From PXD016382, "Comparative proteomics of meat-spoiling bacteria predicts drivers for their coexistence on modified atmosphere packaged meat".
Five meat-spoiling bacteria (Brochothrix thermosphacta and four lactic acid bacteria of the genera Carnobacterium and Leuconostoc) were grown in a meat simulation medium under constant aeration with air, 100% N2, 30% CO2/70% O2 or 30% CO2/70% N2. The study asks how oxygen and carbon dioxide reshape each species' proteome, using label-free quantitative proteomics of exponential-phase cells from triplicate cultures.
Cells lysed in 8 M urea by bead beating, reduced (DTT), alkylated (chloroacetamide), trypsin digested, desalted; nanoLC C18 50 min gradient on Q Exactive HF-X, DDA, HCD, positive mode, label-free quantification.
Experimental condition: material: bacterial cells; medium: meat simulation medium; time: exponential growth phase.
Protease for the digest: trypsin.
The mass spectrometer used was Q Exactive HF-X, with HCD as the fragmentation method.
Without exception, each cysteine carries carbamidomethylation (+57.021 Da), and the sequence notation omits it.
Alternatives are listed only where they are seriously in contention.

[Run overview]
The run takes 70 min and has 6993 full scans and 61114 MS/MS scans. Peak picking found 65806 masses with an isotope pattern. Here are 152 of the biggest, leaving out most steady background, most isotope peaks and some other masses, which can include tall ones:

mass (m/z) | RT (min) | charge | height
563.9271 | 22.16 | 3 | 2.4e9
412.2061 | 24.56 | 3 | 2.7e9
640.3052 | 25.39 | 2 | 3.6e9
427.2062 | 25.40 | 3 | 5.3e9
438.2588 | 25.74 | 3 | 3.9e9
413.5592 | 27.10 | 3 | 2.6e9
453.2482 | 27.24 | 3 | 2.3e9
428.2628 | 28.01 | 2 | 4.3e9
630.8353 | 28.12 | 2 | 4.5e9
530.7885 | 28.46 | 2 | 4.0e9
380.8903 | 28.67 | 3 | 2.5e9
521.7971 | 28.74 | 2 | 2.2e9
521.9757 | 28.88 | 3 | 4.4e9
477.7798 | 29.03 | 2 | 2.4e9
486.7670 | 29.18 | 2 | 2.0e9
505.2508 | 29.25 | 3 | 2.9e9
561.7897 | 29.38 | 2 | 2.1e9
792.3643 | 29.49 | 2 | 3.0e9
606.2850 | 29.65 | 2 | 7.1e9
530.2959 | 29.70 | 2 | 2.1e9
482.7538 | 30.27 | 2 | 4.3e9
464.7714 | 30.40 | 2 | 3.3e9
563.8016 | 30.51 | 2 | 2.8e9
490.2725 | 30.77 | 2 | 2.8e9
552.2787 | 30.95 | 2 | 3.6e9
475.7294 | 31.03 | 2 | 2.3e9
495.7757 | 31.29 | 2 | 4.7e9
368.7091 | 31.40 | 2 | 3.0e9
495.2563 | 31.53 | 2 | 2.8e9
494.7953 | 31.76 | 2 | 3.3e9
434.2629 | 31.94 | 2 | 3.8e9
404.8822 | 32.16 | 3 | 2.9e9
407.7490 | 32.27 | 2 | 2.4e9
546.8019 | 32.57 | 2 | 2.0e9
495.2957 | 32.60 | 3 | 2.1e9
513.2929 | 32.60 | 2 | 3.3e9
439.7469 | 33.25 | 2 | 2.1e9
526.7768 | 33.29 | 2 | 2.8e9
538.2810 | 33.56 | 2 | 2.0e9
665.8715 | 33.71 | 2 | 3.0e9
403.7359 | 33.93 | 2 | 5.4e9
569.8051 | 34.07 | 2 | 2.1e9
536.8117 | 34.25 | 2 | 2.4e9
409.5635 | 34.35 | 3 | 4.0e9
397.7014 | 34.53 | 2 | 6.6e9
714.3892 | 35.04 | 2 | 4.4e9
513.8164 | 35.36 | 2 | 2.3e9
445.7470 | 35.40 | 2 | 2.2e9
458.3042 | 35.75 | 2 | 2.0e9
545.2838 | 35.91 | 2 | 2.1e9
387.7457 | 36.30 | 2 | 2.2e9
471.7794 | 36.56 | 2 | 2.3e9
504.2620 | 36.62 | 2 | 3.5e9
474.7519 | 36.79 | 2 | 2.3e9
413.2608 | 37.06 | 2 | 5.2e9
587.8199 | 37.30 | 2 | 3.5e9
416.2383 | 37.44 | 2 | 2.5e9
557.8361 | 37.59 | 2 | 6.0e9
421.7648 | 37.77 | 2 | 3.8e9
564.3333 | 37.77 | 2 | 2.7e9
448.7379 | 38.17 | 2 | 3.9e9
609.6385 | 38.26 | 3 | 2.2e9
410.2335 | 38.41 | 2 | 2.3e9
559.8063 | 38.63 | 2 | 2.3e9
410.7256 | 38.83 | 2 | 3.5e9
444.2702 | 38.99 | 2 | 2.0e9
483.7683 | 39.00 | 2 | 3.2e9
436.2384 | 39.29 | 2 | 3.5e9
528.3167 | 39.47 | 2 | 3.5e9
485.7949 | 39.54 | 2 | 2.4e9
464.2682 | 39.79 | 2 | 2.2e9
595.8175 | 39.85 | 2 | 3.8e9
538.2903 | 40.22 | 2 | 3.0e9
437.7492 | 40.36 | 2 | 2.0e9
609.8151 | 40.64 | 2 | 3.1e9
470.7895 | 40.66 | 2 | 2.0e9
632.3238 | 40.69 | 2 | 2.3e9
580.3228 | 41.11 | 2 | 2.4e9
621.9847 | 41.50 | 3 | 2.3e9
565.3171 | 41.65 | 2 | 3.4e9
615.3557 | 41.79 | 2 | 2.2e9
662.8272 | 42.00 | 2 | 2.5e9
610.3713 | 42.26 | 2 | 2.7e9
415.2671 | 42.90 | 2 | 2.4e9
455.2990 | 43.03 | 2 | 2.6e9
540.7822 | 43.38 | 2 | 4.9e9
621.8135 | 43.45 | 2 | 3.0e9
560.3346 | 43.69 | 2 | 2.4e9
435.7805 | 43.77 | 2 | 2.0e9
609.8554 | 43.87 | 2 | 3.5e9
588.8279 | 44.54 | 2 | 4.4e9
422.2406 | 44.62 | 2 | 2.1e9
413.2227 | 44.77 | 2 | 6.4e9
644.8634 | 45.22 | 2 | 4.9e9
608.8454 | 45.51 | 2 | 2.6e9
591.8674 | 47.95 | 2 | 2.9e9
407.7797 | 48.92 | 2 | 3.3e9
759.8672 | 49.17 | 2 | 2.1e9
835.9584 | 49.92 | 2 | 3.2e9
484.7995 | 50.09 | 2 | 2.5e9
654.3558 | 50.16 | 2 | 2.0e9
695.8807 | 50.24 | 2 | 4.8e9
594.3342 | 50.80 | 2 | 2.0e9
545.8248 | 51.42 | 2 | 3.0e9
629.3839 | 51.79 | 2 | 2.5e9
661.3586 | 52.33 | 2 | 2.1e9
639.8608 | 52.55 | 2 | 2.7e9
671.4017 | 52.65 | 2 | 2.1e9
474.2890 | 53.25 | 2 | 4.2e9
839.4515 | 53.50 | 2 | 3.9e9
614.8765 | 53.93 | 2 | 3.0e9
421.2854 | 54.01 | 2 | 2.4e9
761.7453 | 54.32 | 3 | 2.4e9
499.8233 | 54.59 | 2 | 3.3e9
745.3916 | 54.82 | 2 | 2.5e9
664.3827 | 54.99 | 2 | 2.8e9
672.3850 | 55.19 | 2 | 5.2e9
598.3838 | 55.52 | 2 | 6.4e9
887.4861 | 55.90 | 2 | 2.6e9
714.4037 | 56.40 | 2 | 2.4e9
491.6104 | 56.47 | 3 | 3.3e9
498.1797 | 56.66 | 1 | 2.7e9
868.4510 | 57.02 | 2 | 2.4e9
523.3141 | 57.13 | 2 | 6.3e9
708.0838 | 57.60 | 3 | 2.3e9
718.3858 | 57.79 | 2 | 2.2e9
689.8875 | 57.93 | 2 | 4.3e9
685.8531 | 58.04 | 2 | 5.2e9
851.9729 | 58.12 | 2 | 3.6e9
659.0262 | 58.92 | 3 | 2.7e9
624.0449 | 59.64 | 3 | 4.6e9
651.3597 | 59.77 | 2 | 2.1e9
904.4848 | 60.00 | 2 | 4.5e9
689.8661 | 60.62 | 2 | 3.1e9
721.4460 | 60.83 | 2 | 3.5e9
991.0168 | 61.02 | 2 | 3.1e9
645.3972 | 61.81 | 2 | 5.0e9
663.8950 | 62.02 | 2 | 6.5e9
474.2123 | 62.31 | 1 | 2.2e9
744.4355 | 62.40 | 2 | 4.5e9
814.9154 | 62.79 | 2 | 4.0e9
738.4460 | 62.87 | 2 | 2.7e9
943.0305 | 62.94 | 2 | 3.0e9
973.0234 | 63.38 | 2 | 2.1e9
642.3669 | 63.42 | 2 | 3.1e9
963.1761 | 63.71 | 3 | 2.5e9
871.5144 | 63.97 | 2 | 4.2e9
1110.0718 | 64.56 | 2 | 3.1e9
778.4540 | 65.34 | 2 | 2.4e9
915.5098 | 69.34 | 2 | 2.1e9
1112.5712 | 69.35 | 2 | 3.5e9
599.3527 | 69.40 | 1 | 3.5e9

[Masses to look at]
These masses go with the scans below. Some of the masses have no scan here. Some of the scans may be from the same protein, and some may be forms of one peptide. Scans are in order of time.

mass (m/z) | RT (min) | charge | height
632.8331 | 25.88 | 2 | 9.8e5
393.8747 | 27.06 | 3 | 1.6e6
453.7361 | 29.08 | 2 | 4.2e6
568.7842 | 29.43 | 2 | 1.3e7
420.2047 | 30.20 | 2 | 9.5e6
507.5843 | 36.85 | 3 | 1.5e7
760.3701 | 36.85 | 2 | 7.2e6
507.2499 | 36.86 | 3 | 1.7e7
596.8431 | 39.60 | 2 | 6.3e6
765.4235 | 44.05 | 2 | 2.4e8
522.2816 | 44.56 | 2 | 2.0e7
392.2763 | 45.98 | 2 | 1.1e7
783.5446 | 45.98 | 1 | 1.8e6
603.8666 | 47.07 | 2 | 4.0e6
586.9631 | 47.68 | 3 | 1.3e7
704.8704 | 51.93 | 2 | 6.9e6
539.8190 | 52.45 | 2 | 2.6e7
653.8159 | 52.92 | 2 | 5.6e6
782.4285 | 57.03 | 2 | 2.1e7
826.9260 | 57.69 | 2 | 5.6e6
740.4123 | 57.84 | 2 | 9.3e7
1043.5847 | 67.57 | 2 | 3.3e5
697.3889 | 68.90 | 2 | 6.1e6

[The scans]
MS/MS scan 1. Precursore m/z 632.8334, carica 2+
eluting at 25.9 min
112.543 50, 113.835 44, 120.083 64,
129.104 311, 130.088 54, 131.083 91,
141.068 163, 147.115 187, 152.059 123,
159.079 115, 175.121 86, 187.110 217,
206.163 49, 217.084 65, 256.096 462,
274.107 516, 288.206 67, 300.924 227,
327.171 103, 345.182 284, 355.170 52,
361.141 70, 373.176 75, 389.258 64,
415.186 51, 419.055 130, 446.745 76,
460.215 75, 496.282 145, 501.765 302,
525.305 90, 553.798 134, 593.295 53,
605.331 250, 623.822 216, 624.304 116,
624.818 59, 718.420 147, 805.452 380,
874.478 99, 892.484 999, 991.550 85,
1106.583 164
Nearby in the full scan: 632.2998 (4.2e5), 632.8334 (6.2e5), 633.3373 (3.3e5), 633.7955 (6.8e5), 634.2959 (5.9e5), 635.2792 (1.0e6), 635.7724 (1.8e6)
Interpreted peaks: 147.12 y(1) | 389.26 y(3) | 605.33 y(5) | 718.42 y(6) | 805.45 y(7) | 892.48 y(8) | 446.75 y(8)^2 | 991.55 y(9) | 496.28 y(9)^2 | 1106.58 y(10) | 553.80 y(10)^2 | 159.08 b(2) | 274.11 b(3) | 373.18 b(4) | 460.22 b(5) | 129.10 y(1)-H2O | 130.09 y(1)-NH3 | 874.48 y(8)-H2O | 141.07 b(2)-H2O | 256.10 b(3)-H2O | 355.17 b(4)-H2O | 131.08 a(2) | 345.18 a(4) | 623.82 precursor-H2O^2 | 187.11 int VS | 217.08 int TD
First choice: GTDVSSLSENKK
Confidence: very strong, 99%

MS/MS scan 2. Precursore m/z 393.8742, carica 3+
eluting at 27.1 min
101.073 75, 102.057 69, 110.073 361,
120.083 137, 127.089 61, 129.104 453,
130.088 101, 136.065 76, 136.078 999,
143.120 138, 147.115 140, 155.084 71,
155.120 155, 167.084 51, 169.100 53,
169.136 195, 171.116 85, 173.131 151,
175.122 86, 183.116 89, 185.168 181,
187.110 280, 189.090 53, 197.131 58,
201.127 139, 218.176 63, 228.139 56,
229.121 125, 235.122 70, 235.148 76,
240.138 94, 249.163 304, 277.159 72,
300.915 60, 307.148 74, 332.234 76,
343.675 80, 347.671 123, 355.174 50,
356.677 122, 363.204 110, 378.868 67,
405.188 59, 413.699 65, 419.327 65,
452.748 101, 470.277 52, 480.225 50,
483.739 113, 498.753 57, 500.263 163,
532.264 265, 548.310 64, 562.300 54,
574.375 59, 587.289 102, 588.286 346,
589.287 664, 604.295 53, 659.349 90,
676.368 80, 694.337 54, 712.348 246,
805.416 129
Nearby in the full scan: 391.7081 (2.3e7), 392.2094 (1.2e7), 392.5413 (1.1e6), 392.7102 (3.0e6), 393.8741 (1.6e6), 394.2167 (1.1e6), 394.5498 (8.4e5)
Interpreted peaks: no ion series assigned
First choice: no confident match

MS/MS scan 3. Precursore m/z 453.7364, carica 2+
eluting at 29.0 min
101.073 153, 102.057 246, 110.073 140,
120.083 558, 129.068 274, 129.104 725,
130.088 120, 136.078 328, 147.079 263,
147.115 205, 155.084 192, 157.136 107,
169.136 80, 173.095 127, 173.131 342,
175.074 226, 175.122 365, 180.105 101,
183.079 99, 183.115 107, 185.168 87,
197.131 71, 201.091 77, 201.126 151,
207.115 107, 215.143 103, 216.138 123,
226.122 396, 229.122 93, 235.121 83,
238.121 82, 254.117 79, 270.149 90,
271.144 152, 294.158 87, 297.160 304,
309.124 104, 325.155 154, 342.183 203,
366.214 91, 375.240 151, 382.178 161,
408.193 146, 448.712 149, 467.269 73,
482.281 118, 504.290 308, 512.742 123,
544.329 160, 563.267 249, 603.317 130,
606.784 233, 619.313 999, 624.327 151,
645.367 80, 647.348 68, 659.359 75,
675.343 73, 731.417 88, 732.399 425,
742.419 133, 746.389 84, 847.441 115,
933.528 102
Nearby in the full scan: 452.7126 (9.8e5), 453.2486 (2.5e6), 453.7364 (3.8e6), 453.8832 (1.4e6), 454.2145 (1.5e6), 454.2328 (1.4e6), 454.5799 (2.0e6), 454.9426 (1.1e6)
Interpreted peaks: 175.12 y(1) | 375.24 y(3) | 504.29 y(4) | 619.31 y(5) | 732.40 y(6) | 175.07 b(2) | 270.15 b(3)-H2O | 147.08 a(2) | 102.06 immonium E
First choice: SSIDETVR
Confidence: strong, 95%

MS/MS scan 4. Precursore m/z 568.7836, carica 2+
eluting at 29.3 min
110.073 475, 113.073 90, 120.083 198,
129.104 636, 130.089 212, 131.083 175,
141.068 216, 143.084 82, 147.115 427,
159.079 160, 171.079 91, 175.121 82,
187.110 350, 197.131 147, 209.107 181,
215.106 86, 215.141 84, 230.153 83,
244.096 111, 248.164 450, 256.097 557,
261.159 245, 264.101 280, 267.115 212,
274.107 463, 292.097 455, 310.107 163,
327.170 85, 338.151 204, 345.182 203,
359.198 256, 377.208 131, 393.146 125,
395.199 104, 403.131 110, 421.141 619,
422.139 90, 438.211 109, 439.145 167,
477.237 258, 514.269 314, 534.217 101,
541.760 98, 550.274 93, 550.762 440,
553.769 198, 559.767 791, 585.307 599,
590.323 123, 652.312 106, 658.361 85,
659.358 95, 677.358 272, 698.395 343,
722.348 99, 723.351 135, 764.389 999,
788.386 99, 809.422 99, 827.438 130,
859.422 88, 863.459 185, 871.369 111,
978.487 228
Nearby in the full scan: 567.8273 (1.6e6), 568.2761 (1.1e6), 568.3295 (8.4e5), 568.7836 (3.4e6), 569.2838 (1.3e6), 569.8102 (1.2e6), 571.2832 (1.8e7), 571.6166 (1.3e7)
Against scan 1, the neutral mass is about 128.10 Da lighter. Shared peaks include that scan's b(2), b(3) and y(1). Shifted by that mass: scan 1's y(3) to 261.16 (y(2) here), y(5) to 477.24 (y(4) here), y(6) to 590.32 (y(5) here), y(7) to 677.36 (y(6) here), y(8) to 764.39 (y(7) here).
Interpreted peaks: 147.12 y(1) | 261.16 y(2) | 477.24 y(4) | 590.32 y(5) | 677.36 y(6) | 764.39 y(7) | 863.46 y(8) | 978.49 y(9) | 159.08 b(2) | 274.11 b(3) | 129.10 y(1)-H2O | 130.09 y(1)-NH3 | 141.07 b(2)-H2O | 256.10 b(3)-H2O | 131.08 a(2)
First choice: GTDVSSLSENK
Confidence: very strong, 99%

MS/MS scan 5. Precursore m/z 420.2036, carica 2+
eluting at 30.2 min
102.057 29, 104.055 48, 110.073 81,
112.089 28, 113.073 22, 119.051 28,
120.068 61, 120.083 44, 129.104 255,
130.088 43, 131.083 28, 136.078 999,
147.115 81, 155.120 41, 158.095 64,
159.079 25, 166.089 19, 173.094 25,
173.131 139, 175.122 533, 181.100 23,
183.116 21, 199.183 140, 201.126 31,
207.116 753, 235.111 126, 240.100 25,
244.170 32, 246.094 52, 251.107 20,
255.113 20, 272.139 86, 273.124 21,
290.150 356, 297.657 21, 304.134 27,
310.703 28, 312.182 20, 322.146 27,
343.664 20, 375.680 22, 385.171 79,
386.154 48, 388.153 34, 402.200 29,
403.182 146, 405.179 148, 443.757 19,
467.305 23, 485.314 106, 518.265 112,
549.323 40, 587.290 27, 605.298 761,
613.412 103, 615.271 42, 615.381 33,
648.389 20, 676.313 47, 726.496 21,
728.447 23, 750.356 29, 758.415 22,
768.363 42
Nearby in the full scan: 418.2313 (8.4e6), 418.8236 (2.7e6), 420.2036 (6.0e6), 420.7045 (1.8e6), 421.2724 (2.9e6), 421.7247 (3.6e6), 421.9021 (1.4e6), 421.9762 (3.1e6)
Interpreted peaks: 175.12 y(1) | 290.15 y(2) | 405.18 y(3) | 518.27 y(4) | 605.30 y(5) | 768.36 y(6) | 235.11 b(2) | 322.15 b(3) | 158.10 y(1)-NH3 | 272.14 y(2)-H2O | 273.12 y(2)-NH3 | 388.15 y(3)-NH3 | 587.29 y(5)-H2O | 750.36 y(6)-H2O | 375.68 y(6)-H2O^2 | 304.13 b(3)-H2O | 207.12 a(2) | 173.13 int SI-CO | 183.12 int SI-H2O | 201.13 int SI | 251.11 int YS | 112.09 immonium R-NH3 | 136.08 immonium Y
First choice: AYSIDDR
Confidence: very strong, 99%

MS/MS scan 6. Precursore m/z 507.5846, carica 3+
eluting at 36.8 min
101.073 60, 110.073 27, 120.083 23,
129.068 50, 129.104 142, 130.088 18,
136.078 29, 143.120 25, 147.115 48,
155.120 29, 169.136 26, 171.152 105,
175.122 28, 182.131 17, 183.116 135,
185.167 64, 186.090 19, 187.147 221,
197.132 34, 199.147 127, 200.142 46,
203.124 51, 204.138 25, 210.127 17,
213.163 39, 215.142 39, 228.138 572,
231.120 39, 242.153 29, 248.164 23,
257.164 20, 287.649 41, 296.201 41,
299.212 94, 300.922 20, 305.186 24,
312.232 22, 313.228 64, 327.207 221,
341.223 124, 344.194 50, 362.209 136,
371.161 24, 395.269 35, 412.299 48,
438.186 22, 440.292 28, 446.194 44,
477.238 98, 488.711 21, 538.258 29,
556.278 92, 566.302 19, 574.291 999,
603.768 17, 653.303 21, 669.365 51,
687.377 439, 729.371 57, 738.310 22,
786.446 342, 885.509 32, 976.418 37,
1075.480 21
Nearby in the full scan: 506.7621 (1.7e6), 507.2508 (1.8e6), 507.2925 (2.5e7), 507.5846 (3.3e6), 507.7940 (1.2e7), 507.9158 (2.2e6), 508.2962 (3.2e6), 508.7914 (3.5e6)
Interpreted peaks: 147.12 y(1) | 248.16 y(2) | 738.31 y(6) | 438.19 y(7)^2 | 976.42 y(8) | 488.71 y(8)^2 | 1075.48 y(9) | 603.77 y(10)^2 | 653.30 y(11)^2 | 215.14 b(2) | 129.10 y(1)-H2O | 130.09 y(1)-NH3 | 197.13 b(2)-H2O | 296.20 b(3)-H2O | 187.15 a(2) | 110.07 immonium H
First choice: TIVMVTHDEDMTK at M+1
Confidence: strong, 90%

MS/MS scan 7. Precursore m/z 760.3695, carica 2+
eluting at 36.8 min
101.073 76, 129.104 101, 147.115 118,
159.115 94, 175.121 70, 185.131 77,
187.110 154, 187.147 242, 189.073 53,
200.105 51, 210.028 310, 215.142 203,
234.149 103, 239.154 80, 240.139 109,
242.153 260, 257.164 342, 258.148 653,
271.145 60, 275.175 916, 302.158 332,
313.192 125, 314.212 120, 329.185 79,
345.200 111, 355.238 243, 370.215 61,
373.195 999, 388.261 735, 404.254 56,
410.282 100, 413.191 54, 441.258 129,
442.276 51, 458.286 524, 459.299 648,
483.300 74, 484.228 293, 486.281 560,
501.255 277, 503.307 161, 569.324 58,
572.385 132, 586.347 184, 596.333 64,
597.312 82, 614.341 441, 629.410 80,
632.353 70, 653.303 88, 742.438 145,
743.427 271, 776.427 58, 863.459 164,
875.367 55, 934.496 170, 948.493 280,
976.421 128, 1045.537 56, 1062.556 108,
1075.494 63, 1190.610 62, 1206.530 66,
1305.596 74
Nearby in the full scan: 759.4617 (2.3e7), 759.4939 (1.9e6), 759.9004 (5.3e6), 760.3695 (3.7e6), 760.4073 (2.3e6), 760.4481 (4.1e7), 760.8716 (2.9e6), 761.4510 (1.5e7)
Interpreted peaks: 147.12 y(1) | 875.37 y(7) | 976.42 y(8) | 1075.49 y(9) | 1206.53 y(10) | 1305.60 y(11) | 653.30 y(11)^2 | 215.14 b(2) | 314.21 b(3) | 129.10 y(1)-H2O | 187.15 a(2)
First choice: TIVMVTHDEDMTK
Confidence: strong, 90%

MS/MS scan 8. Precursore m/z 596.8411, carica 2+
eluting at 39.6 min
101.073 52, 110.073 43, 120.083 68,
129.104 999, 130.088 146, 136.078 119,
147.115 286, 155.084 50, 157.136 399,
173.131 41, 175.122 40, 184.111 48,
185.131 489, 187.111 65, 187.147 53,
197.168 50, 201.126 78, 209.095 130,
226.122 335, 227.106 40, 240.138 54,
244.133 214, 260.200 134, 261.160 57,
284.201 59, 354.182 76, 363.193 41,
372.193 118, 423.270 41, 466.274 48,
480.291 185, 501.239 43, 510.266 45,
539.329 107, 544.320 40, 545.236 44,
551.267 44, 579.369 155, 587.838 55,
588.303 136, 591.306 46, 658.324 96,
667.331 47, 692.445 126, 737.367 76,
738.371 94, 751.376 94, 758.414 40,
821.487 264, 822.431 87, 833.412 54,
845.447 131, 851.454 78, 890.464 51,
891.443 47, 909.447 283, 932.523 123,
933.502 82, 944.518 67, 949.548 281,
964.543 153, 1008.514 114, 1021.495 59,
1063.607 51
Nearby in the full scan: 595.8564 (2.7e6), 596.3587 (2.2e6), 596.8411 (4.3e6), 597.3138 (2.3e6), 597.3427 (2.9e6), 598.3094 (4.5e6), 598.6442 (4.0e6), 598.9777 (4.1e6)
Interpreted peaks: 147.12 y(1) | 260.20 y(2) | 423.27 y(3) | 480.29 y(4) | 692.45 y(6) | 821.49 y(7) | 949.55 y(8) | 539.33 y(9)^2 | 244.13 b(2) | 372.19 b(3) | 501.24 b(4) | 129.10 y(1)-H2O | 130.09 y(1)-NH3 | 932.52 y(8)-NH3 | 466.27 y(8)-H2O^2 | 226.12 b(2)-H2O | 227.11 b(2)-NH3 | 354.18 b(3)-H2O | 587.84 precursor-H2O^2 | 101.07 immonium Q | 136.08 immonium Y
First choice: DKQEIVGYLK
Confidence: very strong, 99%

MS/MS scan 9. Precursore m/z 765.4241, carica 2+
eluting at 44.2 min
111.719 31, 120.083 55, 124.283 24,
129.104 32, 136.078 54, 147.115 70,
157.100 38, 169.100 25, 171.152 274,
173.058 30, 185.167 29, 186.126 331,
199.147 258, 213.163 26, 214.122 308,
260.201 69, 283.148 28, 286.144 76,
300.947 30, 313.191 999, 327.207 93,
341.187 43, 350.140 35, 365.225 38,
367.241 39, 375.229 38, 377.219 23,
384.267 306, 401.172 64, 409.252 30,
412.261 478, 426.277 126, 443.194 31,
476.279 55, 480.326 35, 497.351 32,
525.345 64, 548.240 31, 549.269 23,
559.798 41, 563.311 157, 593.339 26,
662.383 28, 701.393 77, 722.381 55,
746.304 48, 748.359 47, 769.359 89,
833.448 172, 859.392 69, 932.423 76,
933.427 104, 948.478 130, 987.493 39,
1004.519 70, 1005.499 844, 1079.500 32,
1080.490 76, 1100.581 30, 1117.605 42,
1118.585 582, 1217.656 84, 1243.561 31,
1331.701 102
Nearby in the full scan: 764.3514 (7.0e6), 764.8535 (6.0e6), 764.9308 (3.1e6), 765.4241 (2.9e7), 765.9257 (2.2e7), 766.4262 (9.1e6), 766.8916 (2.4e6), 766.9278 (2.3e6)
Interpreted peaks: no ion series assigned
First choice: none found

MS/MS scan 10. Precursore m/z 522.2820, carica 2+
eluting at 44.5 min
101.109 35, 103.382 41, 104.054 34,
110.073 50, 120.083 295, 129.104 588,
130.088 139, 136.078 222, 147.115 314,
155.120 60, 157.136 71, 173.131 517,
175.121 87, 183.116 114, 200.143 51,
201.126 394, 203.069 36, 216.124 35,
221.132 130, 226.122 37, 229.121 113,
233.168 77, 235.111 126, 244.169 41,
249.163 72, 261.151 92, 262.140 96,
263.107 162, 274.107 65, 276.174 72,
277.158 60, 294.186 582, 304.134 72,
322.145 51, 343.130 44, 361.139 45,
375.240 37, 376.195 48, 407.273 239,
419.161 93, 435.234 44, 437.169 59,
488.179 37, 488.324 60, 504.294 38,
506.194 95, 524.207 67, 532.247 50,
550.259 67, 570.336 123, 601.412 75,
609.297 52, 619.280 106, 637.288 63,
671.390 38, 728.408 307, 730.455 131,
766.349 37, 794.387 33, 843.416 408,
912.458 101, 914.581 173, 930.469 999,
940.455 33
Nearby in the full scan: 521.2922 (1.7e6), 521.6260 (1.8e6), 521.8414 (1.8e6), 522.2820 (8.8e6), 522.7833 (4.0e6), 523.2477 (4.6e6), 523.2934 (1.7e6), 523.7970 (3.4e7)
Interpreted peaks: 147.12 y(1) | 294.19 y(2) | 407.27 y(3) | 570.34 y(4) | 671.39 y(5) | 728.41 y(6) | 930.47 y(8) | 201.13 b(2) | 637.29 b(6) | 129.10 y(1)-H2O | 130.09 y(1)-NH3 | 276.17 y(2)-H2O | 277.16 y(2)-NH3 | 912.46 y(8)-H2O | 183.12 b(2)-H2O | 619.28 b(6)-H2O | 173.13 a(2) | 609.30 a(6) | 203.07 int SD | 274.11 int DGT | 304.13 int GTY-H2O | 322.15 int GTY | 361.14 int SDGT | 437.17 int DGTY | 101.11 immonium K | 120.08 immonium F | 136.08 immonium Y
First choice: ISDGTYLFK
Confidence: very strong, 99%

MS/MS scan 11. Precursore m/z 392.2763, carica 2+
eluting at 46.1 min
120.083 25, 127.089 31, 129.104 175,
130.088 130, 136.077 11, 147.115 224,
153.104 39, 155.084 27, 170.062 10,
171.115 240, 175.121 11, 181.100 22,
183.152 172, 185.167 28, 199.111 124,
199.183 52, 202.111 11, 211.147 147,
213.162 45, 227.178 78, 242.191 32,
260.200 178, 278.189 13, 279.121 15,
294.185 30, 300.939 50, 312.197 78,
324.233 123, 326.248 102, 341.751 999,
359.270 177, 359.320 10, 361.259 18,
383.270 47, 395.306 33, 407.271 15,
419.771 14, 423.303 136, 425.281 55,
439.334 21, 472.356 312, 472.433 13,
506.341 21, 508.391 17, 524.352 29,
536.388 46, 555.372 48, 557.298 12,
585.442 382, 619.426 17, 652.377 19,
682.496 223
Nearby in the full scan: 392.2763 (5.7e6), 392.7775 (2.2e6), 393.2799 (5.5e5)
Interpreted peaks: 147.12 y(1) | 260.20 y(2) | 359.27 y(3) | 472.36 y(4) | 585.44 y(5) | 682.50 y(6) | 341.75 y(6)^2 | 199.11 b(2) | 312.20 b(3) | 425.28 b(4) | 524.35 b(5) | 129.10 y(1)-H2O | 130.09 y(1)-NH3 | 242.19 y(2)-H2O | 181.10 b(2)-H2O | 294.19 b(3)-H2O | 407.27 b(4)-H2O | 506.34 b(5)-H2O | 619.43 b(6)-H2O | 171.12 a(2) | 383.27 precursor-H2O^2 | 183.15 int PL-CO | 185.17 int IV-CO | 199.18 int LI-CO | 211.15 int PL | 213.16 int IV | 227.18 int LI | 324.23 int PLI | 326.25 int LIV | 423.30 int PLIV | 439.33 int LIVL | 536.39 int PLIVL
First choice: TPLIVLK
Confidence: very strong, 99%

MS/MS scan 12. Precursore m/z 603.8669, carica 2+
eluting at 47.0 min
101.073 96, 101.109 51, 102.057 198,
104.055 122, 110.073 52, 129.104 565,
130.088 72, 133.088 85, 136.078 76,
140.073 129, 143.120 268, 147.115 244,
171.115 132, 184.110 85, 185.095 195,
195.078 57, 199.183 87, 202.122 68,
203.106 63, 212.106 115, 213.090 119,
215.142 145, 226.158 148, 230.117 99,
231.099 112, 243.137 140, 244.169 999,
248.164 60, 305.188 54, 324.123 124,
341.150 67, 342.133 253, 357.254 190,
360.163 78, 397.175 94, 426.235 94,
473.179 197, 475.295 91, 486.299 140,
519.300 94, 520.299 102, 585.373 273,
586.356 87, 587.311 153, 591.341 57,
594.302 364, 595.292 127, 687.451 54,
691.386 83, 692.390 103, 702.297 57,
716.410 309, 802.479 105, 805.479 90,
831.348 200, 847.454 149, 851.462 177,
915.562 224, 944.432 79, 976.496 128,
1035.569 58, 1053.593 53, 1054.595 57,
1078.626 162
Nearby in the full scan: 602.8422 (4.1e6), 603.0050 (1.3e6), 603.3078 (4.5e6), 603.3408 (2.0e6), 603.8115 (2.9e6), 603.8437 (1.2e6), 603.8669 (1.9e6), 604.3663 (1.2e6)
Interpreted peaks: 147.12 y(1) | 248.16 y(2) | 305.19 y(3) | 475.30 y(5) | 687.45 y(7) | 802.48 y(8) | 915.56 y(9) | 1078.63 y(10) | 129.10 y(1)-H2O | 130.09 y(1)-NH3 | 101.11 a(1) | 136.08 immonium Y
First choice: KYLDLVGLGTK
Confidence: strong, 90%

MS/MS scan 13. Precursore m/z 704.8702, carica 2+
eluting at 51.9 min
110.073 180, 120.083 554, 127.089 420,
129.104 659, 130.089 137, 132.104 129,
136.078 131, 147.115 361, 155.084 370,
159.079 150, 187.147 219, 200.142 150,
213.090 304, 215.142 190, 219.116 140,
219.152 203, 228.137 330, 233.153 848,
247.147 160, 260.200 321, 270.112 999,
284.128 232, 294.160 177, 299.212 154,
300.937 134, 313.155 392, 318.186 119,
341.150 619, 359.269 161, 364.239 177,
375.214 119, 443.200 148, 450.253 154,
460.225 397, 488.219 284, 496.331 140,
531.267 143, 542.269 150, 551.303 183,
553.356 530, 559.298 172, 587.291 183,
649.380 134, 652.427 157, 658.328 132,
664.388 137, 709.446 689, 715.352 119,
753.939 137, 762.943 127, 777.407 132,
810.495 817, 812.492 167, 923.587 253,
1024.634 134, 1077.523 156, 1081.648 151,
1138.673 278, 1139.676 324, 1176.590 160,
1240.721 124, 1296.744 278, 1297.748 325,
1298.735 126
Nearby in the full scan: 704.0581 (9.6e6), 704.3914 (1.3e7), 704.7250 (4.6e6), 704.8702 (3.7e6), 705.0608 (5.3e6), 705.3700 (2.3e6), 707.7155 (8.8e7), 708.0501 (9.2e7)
Interpreted peaks: 132.10 y(1) | 233.15 y(2) | 531.27 b(5) | 777.41 b(7) | 1077.52 b(10) | 1176.59 b(11) | 215.14 y(2)-H2O | 120.08 immonium F
First choice: MKDGVFVENGVTL
Confidence: strong, 90%
Likely also present: GPDAFVAGVGTGGTLTGVGHVLK/3 at m/z 704.06, with 147.12 y(1) | 155.08 b(2) | 260.20 y(2) | 270.11 b(3) | 341.15 b(4) | 359.27 y(3) | 488.22 b(5) | 496.33 y(4) | 553.36 y(5) | 587.29 b(6) | 652.43 y(6) | 658.33 b(7) | 709.45 y(7) | 715.35 b(8) | 810.50 y(8) | 923.59 y(9) | 1024.63 y(10) | 1081.65 y(11) | 1138.67 y(12) | 1296.74 y(14)

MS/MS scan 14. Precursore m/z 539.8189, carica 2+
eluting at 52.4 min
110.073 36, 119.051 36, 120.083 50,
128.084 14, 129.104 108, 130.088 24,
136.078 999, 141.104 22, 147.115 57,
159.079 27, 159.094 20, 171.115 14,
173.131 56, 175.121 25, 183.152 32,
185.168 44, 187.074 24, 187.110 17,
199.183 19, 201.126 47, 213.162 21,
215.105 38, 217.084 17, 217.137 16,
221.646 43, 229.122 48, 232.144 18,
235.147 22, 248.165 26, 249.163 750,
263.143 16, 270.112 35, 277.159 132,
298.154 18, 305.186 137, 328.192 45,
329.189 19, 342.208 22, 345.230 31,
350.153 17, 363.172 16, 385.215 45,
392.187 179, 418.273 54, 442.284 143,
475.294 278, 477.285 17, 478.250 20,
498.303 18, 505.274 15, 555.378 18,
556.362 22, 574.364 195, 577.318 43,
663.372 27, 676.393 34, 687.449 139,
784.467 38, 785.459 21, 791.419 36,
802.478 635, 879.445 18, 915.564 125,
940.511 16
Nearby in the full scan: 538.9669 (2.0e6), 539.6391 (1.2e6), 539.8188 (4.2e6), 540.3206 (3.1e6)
Relative to scan 12, this peptide measures about 128.10 Da lighter. Shared peaks include scan 12's y(1), y(2), y(3), y(5), y(7), y(8) and y(9).
Interpreted peaks: 147.12 y(1) | 248.17 y(2) | 305.19 y(3) | 418.27 y(4) | 475.29 y(5) | 574.36 y(6) | 687.45 y(7) | 802.48 y(8) | 915.56 y(9) | 277.16 b(2) | 392.19 b(3) | 505.27 b(4) | 129.10 y(1)-H2O | 130.09 y(1)-NH3 | 784.47 y(8)-H2O | 785.46 y(8)-NH3 | 249.16 a(2) | 159.08 int GT | 171.12 int GL | 185.17 int LV-CO | 201.13 int LD-CO | 213.16 int LV | 229.12 int LD | 328.19 int DLV | 329.19 int GLGT | 342.21 int LDL | 385.22 int DLVG | 136.08 immonium Y
First choice: YLDLVGLGTK
Confidence: very strong, 99%

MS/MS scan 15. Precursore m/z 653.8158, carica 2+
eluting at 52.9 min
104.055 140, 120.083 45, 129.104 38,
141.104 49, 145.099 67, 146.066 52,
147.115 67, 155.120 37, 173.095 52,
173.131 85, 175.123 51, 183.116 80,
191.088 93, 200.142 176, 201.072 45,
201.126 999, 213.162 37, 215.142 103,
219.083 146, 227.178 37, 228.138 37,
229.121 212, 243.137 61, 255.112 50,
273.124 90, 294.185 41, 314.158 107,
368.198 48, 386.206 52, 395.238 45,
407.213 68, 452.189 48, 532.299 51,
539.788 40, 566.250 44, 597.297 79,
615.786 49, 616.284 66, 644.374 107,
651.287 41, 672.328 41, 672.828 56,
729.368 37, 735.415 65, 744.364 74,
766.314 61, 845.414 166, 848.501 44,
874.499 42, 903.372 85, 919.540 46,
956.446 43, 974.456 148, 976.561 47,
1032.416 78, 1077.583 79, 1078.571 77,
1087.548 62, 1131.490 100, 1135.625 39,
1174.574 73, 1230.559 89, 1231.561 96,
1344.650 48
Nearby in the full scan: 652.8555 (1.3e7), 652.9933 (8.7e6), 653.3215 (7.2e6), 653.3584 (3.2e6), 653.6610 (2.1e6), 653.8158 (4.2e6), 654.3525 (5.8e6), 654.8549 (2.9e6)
Interpreted peaks: 147.12 y(1) | 294.19 y(2) | 395.24 y(3) | 597.30 y(5) | 744.36 y(6) | 845.41 y(7) | 974.46 y(8) | 1087.55 y(9) | 1174.57 y(10) | 219.08 b(2) | 129.10 y(1)-H2O | 956.45 y(8)-H2O | 201.07 b(2)-H2O | 314.16 b(3)-H2O | 191.09 a(2) | 104.06 immonium M | 120.08 immonium F
First choice: MSIETFSDTFK at M+1
Confidence: very strong, 99%

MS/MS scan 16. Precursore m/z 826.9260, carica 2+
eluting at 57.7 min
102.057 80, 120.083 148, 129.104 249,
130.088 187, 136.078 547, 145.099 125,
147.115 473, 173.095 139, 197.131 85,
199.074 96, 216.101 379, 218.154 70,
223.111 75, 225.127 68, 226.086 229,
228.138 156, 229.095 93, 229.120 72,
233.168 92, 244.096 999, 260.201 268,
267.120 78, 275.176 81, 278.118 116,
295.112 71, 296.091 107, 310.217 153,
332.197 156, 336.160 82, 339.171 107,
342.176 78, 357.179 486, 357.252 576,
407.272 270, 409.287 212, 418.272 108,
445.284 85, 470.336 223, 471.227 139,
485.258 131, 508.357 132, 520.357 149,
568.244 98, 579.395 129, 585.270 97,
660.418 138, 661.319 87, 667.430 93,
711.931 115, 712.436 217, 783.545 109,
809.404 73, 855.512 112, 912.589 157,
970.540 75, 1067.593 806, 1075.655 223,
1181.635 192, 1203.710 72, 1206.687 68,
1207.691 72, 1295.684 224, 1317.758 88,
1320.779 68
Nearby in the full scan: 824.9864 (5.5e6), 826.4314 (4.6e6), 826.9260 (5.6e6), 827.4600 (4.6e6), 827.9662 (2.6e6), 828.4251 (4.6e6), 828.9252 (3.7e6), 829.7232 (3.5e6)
Interpreted peaks: 147.12 y(1) | 260.20 y(2) | 407.27 y(3) | 520.36 y(4) | 667.43 y(5) | 855.51 y(7) | 970.54 y(8) | 1067.59 y(9) | 1181.64 y(10) | 1295.68 y(11) | 244.10 b(2) | 357.18 b(3) | 471.23 b(4) | 585.27 b(5) | 129.10 y(1)-H2O | 130.09 y(1)-NH3 | 226.09 b(2)-H2O | 339.17 b(3)-H2O | 568.24 b(5)-NH3 | 216.10 a(2) | 228.14 int LN | 229.10 int NN | 336.16 int STF | 102.06 immonium E | 120.08 immonium F
First choice: NELNNPDSTFLFLK at M+1
Confidence: strong, 90%

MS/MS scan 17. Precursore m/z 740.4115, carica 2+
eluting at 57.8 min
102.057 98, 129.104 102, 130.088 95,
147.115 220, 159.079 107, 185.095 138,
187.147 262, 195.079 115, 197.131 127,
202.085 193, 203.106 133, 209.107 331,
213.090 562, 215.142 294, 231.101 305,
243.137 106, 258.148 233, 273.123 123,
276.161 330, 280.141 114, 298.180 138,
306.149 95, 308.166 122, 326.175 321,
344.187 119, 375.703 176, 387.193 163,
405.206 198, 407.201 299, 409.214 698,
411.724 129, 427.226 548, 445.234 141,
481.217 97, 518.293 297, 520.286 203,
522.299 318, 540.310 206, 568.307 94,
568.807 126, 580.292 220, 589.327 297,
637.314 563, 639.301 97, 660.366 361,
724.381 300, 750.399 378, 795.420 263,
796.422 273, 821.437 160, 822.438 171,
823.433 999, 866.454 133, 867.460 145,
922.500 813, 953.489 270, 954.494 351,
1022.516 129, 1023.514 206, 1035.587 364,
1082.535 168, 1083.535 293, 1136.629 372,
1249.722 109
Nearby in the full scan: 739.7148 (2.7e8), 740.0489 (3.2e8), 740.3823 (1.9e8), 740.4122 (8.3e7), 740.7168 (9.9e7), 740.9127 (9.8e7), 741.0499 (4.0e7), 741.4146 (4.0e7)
Interpreted peaks: 147.12 y(1) | 276.16 y(2) | 405.21 y(3) | 589.33 y(5) | 660.37 y(6) | 823.43 y(7) | 922.50 y(8) | 1035.59 y(9) | 518.29 y(9)^2 | 1136.63 y(10) | 1249.72 y(11) | 231.10 b(2) | 344.19 b(3) | 445.23 b(4) | 129.10 y(1)-H2O | 130.09 y(1)-NH3 | 258.15 y(2)-H2O | 387.19 y(3)-H2O | 213.09 b(2)-H2O | 326.18 b(3)-H2O | 427.23 b(4)-H2O | 540.31 b(5)-H2O | 102.06 a(1) | 203.11 a(2) | 187.15 int TL-CO | 197.13 int TL-H2O | 215.14 int TL | 243.14 int LE | 306.15 int YAA
First choice: ETLTLVYAALEEK
Confidence: very strong, 99%
Likely also present: AHASNVGIASNLESAAGFLMEK/3 at m/z 739.71, with 209.11 b(2) | 407.20 y(3) | 520.29 y(4) | 580.29 b(6) | 637.31 b(7) | 724.38 y(6) | 750.40 b(8) | 795.42 y(7) | 821.44 b(9) | 866.45 y(8) | 953.49 y(9) | 1022.52 b(11) | 1082.54 y(10)

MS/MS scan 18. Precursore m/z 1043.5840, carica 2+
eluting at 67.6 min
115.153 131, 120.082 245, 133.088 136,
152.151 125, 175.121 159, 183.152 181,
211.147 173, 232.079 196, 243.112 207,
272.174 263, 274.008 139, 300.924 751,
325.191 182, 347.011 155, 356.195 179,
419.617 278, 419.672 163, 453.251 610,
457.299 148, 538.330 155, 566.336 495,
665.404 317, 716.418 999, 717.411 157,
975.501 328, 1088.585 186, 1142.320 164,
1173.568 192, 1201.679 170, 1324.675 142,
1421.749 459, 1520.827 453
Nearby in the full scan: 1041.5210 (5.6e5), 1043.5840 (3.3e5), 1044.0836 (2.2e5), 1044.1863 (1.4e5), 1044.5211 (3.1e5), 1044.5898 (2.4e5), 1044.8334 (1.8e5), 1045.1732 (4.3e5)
Interpreted peaks: 175.12 y(1) | 272.17 y(2) | 716.42 y(6) | 975.50 y(9) | 1088.59 y(10) | 1201.68 y(11) | 1421.75 y(13) | 1520.83 y(14) | 211.15 b(2) | 325.19 b(3) | 453.25 b(4) | 566.34 b(5) | 665.40 b(6) | 183.15 a(2) | 243.11 int NQ | 356.20 int INQ
First choice: PINQIVGYLLSGDPAYIPR
Confidence: very strong, 99%

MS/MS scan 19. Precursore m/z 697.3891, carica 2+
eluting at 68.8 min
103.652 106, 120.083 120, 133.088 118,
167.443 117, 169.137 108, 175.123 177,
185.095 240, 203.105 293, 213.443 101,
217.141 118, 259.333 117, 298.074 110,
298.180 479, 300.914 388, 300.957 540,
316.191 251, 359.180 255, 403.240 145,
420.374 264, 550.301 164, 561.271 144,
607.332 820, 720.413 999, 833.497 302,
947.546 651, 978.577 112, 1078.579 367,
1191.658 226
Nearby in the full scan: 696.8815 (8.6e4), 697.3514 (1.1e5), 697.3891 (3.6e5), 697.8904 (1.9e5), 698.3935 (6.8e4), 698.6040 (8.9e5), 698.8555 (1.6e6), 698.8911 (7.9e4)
Interpreted peaks: 175.12 y(1) | 403.24 y(3) | 550.30 y(4) | 607.33 y(5) | 720.41 y(6) | 833.50 y(7) | 947.55 y(8) | 1078.58 y(9) | 1191.66 y(10) | 203.11 b(2) | 316.19 b(3) | 561.27 b(5) | 185.10 b(2)-H2O | 298.18 b(3)-H2O | 359.18 int LMN | 120.08 immonium F
First choice: TTLMNIIGFLDR
Confidence: very strong, 99%

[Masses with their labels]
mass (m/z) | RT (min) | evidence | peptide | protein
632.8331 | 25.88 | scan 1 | GTDVSSLSENKK | ABC transporter ATP-binding protein (A0AAW8R8Y4)
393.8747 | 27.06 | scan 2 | unknown | -
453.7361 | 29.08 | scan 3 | SSIDETVR | UPF0297 protein CKN69_11375 (A0A2R8A0Z0)
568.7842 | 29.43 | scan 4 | GTDVSSLSENK | ABC transporter ATP-binding protein (A0AAW8R8Y4)
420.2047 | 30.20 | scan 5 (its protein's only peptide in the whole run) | AYSIDDR | GNAT family N-acetyltransferase (A0AAW8R8H7) (rests on one peptide)
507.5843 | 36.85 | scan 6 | TIVMVTHDEDMTK at M+1 | ABC transporter ATP-binding protein (A0AAW8R8Y4)
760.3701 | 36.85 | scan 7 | TIVMVTHDEDMTK | ABC transporter ATP-binding protein (A0AAW8R8Y4)
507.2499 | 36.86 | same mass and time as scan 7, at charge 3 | TIVMVTHDEDMTK | ABC transporter ATP-binding protein (A0AAW8R8Y4)
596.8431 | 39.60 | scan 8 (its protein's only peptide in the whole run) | DKQEIVGYLK | GNAT family N-acetyltransferase (A0AAW8RE35) (rests on one peptide)
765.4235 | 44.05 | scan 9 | unknown | -
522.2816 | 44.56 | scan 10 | ISDGTYLFK | ABC transporter ATP-binding protein (A0AAW8R8Y4)
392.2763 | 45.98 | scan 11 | TPLIVLK | ABC transporter ATP-binding protein (A0AAW8R8Y4)
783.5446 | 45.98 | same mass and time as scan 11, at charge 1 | TPLIVLK | ABC transporter ATP-binding protein (A0AAW8R8Y4)
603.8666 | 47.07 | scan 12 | KYLDLVGLGTK | ABC transporter ATP-binding protein (A0AAW8R8Y4)
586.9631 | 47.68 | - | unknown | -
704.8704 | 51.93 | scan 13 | MKDGVFVENGVTL | ABC transporter ATP-binding protein (A0AAW8R8Y4)
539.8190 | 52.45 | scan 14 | YLDLVGLGTK | ABC transporter ATP-binding protein (A0AAW8R8Y4)
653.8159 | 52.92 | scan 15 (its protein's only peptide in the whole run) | MSIETFSDTFK at M+1 | GNAT family N-acetyltransferase (A0AAW8RE35) (rests on one peptide)
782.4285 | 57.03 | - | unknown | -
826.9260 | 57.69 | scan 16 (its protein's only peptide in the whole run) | NELNNPDSTFLFLK at M+1 | GNAT family N-acetyltransferase (A0AAW8RE35) (rests on one peptide)
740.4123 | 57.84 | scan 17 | ETLTLVYAALEEK | UPF0297 protein CKN69_11375 (A0A2R8A0Z0)
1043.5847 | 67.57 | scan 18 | PINQIVGYLLSGDPAYIPR | UPF0297 protein CKN69_11375 (A0A2R8A0Z0)
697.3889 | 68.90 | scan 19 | TTLMNIIGFLDR | ABC transporter ATP-binding protein (A0AAW8R8Y4)

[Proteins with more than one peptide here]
- Scans 1, 4, 6, 7, 10, 11, 12, 13, 14 and 19: 9 peptides of ABC transporter ATP-binding protein (MX635_06900, A0AAW8R8Y4). These scans cover residues 9-15, 55-87, 135-145, 204-216 and 224-236 of its 236 residues.
- Scans 3, 17 and 18: 3 peptides of UPF0297 protein CKN69_11375 (CKN69_11375, A0A2R8A0Z0). These scans cover residues 2-9, 22-34 and 38-56 of its 89 residues.
- Scans 8, 15 and 16: 3 peptides of GNAT family N-acetyltransferase (MX635_12350, A0AAW8RE35). These scans cover residues 19-29 and 52-75 of its 176 residues.